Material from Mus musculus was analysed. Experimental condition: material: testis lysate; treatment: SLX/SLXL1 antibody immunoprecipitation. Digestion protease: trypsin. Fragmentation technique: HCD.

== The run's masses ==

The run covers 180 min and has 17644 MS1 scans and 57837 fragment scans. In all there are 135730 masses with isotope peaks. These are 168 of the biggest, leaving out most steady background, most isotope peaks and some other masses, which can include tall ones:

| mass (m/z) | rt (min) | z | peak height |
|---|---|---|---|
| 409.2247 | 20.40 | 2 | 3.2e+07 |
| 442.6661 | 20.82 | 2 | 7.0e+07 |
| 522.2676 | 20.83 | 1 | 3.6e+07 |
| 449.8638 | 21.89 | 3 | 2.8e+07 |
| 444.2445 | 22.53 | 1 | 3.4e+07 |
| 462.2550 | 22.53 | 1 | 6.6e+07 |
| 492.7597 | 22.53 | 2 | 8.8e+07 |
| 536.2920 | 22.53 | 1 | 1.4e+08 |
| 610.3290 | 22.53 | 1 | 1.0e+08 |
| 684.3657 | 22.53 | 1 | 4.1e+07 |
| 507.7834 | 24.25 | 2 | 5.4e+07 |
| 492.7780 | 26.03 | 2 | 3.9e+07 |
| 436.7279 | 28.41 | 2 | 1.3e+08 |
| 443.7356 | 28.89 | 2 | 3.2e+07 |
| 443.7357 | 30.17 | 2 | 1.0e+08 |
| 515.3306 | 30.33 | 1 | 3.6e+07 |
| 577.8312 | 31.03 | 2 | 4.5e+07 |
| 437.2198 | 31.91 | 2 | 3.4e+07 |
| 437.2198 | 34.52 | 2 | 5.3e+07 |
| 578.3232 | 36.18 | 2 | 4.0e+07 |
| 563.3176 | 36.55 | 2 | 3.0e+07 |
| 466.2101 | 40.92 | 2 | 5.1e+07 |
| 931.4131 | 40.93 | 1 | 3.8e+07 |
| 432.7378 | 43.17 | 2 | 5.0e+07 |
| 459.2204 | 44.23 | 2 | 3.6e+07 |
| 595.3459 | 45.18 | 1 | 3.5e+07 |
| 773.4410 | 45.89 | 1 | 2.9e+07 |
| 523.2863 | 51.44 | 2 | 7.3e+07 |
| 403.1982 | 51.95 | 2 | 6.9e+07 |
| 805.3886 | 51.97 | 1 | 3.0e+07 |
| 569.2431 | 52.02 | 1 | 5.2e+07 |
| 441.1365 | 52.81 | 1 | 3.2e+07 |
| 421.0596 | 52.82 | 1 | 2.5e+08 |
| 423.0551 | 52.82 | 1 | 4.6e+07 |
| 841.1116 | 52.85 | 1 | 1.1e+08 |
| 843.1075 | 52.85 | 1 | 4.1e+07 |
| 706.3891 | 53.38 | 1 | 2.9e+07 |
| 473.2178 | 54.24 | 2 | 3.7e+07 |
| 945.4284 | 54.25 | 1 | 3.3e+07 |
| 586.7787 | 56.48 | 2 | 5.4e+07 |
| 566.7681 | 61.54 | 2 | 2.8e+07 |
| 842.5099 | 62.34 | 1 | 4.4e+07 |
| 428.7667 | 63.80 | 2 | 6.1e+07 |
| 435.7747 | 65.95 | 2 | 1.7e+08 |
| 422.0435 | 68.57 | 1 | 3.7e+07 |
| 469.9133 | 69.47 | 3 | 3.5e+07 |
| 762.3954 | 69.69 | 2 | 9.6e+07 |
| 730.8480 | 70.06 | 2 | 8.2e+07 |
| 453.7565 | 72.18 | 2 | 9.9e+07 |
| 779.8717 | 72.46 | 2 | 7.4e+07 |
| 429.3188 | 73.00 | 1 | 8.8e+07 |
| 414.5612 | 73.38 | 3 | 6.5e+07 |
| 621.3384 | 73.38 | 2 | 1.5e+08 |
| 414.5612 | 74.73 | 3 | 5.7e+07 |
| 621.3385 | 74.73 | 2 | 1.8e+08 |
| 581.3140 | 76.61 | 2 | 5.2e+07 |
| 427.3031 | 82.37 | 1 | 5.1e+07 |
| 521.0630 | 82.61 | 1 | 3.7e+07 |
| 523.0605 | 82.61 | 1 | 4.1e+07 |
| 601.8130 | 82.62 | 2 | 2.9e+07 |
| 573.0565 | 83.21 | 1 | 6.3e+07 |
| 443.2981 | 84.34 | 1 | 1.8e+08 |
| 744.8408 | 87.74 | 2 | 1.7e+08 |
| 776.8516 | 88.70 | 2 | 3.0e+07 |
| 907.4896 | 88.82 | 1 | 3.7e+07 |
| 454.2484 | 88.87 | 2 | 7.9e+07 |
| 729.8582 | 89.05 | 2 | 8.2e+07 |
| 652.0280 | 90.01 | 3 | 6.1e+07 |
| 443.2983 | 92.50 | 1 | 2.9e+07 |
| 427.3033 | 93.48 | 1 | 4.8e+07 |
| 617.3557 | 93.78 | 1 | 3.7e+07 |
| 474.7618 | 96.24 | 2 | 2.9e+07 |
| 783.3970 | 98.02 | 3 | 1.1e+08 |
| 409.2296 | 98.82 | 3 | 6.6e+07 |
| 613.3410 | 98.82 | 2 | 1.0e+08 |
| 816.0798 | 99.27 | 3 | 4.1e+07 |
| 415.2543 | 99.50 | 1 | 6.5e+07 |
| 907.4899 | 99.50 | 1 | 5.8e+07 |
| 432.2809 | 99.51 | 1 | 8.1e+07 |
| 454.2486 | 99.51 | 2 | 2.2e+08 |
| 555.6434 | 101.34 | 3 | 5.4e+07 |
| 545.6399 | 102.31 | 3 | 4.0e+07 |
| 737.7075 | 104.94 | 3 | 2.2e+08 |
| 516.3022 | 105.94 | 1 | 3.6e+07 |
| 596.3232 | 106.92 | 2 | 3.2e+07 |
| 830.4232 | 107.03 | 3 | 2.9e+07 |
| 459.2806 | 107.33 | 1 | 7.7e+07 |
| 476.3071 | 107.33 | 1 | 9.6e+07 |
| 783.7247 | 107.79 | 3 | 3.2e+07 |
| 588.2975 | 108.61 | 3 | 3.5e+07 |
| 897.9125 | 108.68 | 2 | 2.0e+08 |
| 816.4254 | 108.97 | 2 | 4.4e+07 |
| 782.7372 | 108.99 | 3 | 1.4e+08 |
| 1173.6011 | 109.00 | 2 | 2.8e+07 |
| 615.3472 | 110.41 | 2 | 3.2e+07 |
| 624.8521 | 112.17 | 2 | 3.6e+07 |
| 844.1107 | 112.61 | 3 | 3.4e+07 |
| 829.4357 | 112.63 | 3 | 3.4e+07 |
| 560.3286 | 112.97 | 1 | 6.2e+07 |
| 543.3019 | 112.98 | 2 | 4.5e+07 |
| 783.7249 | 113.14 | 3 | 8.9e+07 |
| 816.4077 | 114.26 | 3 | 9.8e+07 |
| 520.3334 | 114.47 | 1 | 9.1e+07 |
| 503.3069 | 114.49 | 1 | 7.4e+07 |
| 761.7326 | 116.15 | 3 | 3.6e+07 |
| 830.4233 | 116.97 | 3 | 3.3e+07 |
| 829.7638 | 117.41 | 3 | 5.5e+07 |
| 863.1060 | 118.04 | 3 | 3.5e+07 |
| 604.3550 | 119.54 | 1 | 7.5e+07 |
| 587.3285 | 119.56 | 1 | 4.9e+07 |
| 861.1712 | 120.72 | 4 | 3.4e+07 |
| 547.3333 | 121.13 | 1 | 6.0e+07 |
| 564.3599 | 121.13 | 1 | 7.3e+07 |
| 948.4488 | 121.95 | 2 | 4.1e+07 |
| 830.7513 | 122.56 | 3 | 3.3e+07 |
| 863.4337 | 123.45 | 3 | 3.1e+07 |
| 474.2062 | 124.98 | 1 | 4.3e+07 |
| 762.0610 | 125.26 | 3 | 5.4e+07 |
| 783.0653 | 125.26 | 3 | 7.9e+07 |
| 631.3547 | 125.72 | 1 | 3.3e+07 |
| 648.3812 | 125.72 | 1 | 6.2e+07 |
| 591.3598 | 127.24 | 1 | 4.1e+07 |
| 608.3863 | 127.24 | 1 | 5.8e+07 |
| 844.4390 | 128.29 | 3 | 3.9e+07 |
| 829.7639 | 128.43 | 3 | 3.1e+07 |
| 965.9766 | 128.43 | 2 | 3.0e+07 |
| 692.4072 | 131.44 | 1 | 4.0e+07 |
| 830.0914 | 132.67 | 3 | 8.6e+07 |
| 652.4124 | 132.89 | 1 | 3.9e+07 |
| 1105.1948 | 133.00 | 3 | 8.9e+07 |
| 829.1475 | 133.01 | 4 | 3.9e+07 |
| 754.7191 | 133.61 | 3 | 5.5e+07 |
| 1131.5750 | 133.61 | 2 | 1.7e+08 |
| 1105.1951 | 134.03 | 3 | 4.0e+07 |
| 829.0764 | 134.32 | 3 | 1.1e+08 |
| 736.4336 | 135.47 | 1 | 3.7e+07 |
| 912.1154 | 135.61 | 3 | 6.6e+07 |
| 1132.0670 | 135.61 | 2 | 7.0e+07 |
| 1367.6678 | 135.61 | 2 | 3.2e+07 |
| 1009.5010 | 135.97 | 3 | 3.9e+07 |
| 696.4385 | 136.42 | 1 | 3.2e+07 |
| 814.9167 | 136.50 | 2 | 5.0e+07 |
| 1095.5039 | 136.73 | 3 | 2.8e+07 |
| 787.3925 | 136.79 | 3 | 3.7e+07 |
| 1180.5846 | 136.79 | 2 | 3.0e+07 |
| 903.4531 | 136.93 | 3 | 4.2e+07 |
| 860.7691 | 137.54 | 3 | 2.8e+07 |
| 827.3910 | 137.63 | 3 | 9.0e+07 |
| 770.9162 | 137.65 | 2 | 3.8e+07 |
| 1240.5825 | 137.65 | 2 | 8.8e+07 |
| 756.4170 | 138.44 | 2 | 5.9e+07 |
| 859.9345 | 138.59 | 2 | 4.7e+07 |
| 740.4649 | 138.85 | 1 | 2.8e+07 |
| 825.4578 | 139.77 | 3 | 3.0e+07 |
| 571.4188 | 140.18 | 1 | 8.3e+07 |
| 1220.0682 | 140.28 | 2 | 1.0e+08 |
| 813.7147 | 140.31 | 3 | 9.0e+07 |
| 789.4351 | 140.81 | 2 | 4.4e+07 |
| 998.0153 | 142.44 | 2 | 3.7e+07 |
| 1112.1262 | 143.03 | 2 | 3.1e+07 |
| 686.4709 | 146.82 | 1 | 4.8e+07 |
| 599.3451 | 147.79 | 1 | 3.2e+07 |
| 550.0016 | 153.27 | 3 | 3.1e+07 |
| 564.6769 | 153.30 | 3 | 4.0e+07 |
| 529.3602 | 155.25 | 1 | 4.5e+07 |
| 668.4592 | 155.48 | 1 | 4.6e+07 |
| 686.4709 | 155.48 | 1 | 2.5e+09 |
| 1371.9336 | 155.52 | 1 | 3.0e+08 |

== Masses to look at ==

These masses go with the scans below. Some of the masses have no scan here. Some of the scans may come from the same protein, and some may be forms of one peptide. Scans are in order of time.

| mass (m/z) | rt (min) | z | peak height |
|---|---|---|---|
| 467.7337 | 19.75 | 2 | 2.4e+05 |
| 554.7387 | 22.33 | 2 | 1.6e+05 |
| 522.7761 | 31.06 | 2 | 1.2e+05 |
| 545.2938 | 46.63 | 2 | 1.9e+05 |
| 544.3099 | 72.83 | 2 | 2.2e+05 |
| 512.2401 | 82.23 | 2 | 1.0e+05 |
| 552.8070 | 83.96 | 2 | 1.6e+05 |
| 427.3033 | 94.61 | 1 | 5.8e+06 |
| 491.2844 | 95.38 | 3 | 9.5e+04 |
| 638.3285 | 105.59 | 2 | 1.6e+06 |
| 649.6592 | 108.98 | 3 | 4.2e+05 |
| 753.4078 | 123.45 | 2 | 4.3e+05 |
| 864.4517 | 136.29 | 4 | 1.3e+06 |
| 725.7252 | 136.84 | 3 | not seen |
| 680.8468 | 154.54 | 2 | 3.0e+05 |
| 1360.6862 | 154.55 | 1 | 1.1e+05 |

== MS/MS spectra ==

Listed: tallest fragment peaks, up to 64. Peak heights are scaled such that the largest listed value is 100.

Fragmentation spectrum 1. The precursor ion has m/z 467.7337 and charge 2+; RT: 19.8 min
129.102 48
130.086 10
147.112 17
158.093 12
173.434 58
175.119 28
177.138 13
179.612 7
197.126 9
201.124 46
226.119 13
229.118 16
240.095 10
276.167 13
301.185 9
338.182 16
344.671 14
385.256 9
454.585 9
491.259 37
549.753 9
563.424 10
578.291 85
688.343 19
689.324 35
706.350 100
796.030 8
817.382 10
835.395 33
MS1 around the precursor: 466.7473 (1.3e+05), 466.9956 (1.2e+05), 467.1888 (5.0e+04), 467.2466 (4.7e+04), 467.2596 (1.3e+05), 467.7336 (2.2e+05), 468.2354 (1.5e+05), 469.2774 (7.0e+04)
Proposed peptides:
1. VEQSSQTR (firm)
From: OTU domain-containing protein 4 (Otud4, B2RRE7)
Ions assigned:
y1 175.12
y2 276.17
y4 491.26
y5 578.29
y6 706.35
y7 835.40
b2 229.12
y1-NH3 158.09
y6-H2O 688.34
y6-NH3 689.32
y6-H2O²⁺ 344.67
y7-H2O 817.38
a2 201.12

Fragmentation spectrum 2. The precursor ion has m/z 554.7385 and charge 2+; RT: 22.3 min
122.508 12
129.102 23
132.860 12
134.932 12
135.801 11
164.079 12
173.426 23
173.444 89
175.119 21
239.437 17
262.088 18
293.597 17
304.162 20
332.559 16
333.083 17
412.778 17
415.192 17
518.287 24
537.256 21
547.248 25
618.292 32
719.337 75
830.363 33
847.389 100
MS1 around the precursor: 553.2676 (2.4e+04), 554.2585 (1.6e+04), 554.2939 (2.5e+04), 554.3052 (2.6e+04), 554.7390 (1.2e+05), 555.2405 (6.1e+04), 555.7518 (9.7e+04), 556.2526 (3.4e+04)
Proposed peptides:
1. TC[Carbamidomethyl]QTANEER (firm)
From: Coiled-coil domain-containing protein 40 (Ccdc40, Q8BI79)
Ions assigned:
y1 175.12
y2 304.16
y4 547.25
y5 618.29
y6 719.34
y7 847.39
b2 262.09
y3-H2O 415.19
y7-NH3 830.36

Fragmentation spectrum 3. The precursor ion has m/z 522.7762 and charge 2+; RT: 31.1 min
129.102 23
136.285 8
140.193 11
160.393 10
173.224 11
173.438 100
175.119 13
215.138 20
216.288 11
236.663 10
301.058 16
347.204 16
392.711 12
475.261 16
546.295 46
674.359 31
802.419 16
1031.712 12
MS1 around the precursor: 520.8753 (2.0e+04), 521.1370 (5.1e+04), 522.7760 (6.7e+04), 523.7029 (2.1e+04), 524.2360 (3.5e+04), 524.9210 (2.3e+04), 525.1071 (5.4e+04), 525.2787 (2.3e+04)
Proposed peptides:
1. ELQQAQTAR (firm)
From: PIH1 domain-containing protein 1 (Pih1d1, Q9CQJ2)
Ions assigned:
y1 175.12
y3 347.20
y4 475.26
y5 546.30
y6 674.36
y7 802.42
y7-H2O²⁺ 392.71
a2 215.14

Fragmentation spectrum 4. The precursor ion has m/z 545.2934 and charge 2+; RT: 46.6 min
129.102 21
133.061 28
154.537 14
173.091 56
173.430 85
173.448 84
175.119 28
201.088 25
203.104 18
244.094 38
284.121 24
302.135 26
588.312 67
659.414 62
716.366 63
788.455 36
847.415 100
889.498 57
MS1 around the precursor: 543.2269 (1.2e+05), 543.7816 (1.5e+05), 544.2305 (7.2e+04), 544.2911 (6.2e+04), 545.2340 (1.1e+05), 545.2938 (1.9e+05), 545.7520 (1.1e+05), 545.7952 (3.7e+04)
Proposed peptides:
1. AETEATLVQK (good)
From: Coiled-coil domain-containing protein 40 (Ccdc40, Q8BI79)
Ions assigned:
y6 659.41
y7 788.46
y8 889.50
b2 201.09
b3 302.14
y1-H2O 129.10
b3-H2O 284.12
a2 173.09

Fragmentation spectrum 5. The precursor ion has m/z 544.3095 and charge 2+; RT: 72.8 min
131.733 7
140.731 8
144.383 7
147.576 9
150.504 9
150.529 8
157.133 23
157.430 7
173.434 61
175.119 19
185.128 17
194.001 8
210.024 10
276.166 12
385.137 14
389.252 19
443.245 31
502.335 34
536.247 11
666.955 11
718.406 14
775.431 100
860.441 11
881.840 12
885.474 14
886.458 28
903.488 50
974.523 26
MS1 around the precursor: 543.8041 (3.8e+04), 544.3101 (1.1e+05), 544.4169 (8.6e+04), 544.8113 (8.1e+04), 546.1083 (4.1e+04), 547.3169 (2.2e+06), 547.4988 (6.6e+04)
Proposed peptides:
1. LAQGTDLLTR (firm)
From: Tektin-like protein 1 (Tektl1, Q9D4K7)
Ions assigned:
y1 175.12
y2 276.17
y3 389.25
y4 502.34
y6 718.41
y7 775.43
y8 903.49
y9 974.52
b2 185.13
y8-H2O 885.47
y8-NH3 886.46
y8-H2O²⁺ 443.25
a2 157.13

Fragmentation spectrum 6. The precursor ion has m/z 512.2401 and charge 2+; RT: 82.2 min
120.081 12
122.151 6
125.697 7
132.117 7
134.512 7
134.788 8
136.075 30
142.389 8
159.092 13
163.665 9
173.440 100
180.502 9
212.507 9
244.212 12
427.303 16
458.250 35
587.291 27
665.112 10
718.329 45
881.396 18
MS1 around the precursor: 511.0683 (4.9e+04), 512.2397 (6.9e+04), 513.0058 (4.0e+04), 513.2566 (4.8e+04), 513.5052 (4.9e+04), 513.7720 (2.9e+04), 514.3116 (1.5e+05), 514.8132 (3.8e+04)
Proposed peptides:
1. AAYMEPWR (firm)
From: Tektin-like protein 1 (Tektl1, Q9D4K7)
Ions assigned:
y3 458.25
y4 587.29
y5 718.33
y6 881.40
immonium Y 136.08
immonium W 159.09

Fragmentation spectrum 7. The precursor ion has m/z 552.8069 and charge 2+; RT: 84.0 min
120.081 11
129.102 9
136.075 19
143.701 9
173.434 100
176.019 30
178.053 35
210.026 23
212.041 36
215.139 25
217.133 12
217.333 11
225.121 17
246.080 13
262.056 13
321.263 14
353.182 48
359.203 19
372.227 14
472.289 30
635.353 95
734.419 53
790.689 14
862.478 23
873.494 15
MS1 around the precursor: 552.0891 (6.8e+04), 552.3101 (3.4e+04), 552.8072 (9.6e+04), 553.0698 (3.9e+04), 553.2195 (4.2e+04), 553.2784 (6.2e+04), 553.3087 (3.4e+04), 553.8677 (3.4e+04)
Proposed peptides:
1. ELQVYISPR (firm)
From: Vascular cell adhesion protein 1 (Vcam1, P29533)
Ions assigned:
y3 359.20
y4 472.29
y5 635.35
y6 734.42
y7 862.48
b2-H2O 225.12
b3-H2O 353.18
a2 215.14
immonium Y 136.08

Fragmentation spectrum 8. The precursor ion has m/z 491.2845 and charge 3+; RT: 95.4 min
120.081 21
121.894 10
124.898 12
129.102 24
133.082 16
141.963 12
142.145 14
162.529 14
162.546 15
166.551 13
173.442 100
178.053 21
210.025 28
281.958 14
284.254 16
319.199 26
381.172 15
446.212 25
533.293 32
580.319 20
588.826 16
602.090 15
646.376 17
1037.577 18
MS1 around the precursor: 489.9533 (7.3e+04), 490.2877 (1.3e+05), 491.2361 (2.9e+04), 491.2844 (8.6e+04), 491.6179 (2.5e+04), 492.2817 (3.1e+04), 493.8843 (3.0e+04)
Proposed peptides:
1. LKLDVQELDVATK (good)
From: Coiled-coil domain-containing protein 40 (Ccdc40, Q8BI79)
Ions assigned:
y3 319.20
y5 533.29
y6 646.38
y1-H2O 129.10

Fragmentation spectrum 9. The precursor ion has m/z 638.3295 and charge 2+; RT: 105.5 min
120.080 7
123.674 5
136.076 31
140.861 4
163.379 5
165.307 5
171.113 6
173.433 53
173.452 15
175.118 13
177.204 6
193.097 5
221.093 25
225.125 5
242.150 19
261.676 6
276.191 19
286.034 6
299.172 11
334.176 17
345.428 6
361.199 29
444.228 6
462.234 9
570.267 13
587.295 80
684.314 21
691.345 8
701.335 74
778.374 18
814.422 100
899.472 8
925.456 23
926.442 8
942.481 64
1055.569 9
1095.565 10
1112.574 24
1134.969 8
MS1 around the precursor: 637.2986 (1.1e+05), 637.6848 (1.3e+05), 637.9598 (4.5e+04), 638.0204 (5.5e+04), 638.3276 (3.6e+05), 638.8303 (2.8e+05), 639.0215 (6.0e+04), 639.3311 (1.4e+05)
Proposed peptides:
1. YGLQLNPEWR (firm)
From: PIH1 domain-containing protein 1 (Pih1d1, Q9CQJ2)
Ions assigned:
y1 175.12
y2 361.20
y4 587.30
y5 701.34
y6 814.42
y7 942.48
y8 1055.57
y9 1112.57
b2 221.09
b3 334.18
b4 462.23
y4-NH3 570.27
y5-NH3 684.31
y7-NH3 925.46
y9-NH3 1095.57
b4-H2O 444.23
a2 193.10
internal GL 171.11
internal LQ 242.15
internal GLQ 299.17
immonium Y 136.08

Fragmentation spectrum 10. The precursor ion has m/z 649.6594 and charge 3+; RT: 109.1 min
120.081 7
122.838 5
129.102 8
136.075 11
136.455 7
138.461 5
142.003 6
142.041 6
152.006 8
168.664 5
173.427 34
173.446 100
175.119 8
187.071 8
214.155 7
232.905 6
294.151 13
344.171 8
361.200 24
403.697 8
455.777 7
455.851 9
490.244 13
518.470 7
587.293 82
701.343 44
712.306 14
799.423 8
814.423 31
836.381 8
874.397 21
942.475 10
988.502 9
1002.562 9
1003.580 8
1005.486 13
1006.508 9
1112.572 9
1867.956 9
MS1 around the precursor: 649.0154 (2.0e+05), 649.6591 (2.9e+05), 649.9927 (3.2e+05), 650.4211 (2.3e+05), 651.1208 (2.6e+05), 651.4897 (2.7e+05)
Against scan 9, the neutral mass is about 671.31 Da heavier. The peaks in common include scan 9's y1, y2, y4, y5, y6, y7 and y9. Moved by the same mass: that scan's b3 to 1005.49 (b9 here).
Proposed peptides:
1. EGLEDKYGLQLNPEWR (firm)
From: PIH1 domain-containing protein 1 (Pih1d1, Q9CQJ2)
Ions assigned:
y1 175.12
y2 361.20
y3 490.24
y4 587.29
y4²⁺ 294.15
y5 701.34
y6 814.42
y7 942.48
y9 1112.57
b2 187.07
b9 1005.49
y2-NH3 344.17
b8-H2O 874.40
immonium Y 136.08

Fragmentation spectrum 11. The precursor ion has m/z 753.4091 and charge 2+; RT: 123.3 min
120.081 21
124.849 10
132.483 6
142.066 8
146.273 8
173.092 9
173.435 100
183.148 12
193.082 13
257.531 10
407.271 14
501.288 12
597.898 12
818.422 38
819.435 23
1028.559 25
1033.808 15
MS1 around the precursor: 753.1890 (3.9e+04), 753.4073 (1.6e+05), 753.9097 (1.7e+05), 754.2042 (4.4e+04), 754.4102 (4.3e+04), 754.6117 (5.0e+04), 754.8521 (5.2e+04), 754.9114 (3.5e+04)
Proposed peptides:
1. KQLMVSMPLLTASS (good)
From: PIH1 domain-containing protein 1 (Pih1d1, Q9CQJ2)
Ions assigned:
y2 193.08
y8 819.44
b4 501.29
b7 818.42
b9 1028.56

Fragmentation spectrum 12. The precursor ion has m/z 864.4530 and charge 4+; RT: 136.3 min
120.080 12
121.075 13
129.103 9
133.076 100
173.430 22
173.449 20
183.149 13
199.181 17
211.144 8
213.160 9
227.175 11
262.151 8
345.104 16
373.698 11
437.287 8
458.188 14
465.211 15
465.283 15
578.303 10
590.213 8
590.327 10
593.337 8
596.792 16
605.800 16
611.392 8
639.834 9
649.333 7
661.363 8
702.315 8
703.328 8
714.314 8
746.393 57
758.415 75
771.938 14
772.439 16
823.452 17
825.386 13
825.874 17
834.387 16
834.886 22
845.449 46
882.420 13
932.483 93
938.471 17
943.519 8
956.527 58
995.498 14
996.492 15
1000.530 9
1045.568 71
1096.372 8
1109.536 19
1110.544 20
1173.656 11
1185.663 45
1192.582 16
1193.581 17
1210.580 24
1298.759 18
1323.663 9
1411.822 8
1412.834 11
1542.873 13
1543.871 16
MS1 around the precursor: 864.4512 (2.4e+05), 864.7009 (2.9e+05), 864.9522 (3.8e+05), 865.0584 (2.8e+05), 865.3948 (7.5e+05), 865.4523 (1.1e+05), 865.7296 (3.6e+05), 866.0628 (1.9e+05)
Proposed peptides: unassigned

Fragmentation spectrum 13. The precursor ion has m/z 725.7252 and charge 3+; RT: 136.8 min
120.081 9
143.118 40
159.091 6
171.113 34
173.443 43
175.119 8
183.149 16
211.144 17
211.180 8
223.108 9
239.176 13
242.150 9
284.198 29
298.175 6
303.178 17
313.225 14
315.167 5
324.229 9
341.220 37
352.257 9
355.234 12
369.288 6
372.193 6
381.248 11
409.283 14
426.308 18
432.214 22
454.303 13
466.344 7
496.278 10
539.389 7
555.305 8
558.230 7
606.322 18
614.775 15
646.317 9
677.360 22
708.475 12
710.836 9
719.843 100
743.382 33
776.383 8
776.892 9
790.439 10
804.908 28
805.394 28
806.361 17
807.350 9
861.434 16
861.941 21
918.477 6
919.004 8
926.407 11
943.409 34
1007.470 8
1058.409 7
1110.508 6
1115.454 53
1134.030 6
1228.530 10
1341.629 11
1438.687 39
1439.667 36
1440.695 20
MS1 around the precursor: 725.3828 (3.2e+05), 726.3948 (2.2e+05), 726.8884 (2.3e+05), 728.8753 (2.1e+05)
Proposed peptides:
1. AVLGLLGLPLLGDHC[Carbamidomethyl]VDEQR (firm)
From: Tetratricopeptide repeat domain 6 (Ttc6, G3UYY4)
Ions assigned:
y1 175.12
y2 303.18
y5 646.32
y7 943.41
y9 1115.45
y9²⁺ 558.23
y10 1228.53
y10²⁺ 614.78
y11 1341.63
y12 1438.69
y12²⁺ 719.84
y13²⁺ 776.38
y15²⁺ 861.43
b2 171.11
b3 284.20
b4 341.22
b5 454.30
y12-H2O²⁺ 710.84
a2 143.12
a4 313.23
a5 426.31
internal LP-CO 183.15
internal LP 211.14
internal LPL 324.23
internal LGLP 381.25
internal PLLGD 496.28
y13²⁺ iso1 776.89
y15²⁺ iso1 861.94

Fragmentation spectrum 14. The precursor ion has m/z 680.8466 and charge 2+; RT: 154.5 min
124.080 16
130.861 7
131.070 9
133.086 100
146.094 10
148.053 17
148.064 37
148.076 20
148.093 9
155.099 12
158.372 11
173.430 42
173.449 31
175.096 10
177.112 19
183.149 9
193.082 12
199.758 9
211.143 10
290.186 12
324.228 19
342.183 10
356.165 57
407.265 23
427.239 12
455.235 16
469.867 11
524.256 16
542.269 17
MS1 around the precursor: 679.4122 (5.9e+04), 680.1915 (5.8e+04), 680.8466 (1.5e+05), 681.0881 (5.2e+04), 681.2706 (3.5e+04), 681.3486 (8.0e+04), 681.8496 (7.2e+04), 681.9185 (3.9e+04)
Proposed peptides:
1. [Gln->pyro-Glu]-QLMVSMPLLTASS (good)
From: PIH1 domain-containing protein 1 (Pih1d1, Q9CQJ2)
Ions assigned:
y2 193.08
b3 356.17
b4 455.24
b5 542.27
b5-H2O 524.26
a4 427.24
internal PLL 324.23
internal MPL 342.18

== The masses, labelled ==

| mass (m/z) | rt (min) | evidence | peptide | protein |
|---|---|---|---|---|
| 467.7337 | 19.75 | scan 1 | VEQSSQTR | Otud4 |
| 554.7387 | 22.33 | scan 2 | TC[Carbamidomethyl]QTANEER | Ccdc40 |
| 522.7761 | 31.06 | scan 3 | ELQQAQTAR | Pih1d1 |
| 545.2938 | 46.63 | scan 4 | AETEATLVQK | Ccdc40 |
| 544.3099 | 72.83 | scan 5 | LAQGTDLLTR | Tektl1 |
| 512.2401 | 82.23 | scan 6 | AAYMEPWR | Tektl1 |
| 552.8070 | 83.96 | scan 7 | ELQVYISPR | Vcam1 |
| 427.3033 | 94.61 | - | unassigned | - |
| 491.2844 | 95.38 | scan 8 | LKLDVQELDVATK | Ccdc40 |
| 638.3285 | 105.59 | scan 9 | YGLQLNPEWR | Pih1d1 |
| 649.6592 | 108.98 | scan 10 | EGLEDKYGLQLNPEWR | Pih1d1 |
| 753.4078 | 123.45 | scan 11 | KQLMVSMPLLTASS | Pih1d1 |
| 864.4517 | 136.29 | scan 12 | unassigned | - |
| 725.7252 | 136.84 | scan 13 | AVLGLLGLPLLGDHC[Carbamidomethyl]VDEQR | Ttc6 |
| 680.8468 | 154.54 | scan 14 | [Gln->pyro-Glu]-QLMVSMPLLTASS | Pih1d1 |
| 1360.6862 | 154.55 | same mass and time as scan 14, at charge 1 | [Gln->pyro-Glu]-QLMVSMPLLTASS | Pih1d1 |

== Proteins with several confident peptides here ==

- Scans 2, 4 and 8: 3 peptides of Coiled-coil domain-containing protein 40 (Ccdc40, Q8BI79). These scans cover residues 356-368, 426-434 and 608-617 of its 1192 residues.
- Scans 3, 9, 10, 11 and 14: 5 peptides of PIH1 domain-containing protein 1 (Pih1d1, Q9CQJ2). These scans cover residues 34-42, 148-163 and 277-290 of its 290 residues.
- Scans 5 and 6: 2 peptides of Tektin-like protein 1 (Tektl1, Q9D4K7). These scans cover residues 65-72 and 415-424 of its 499 residues.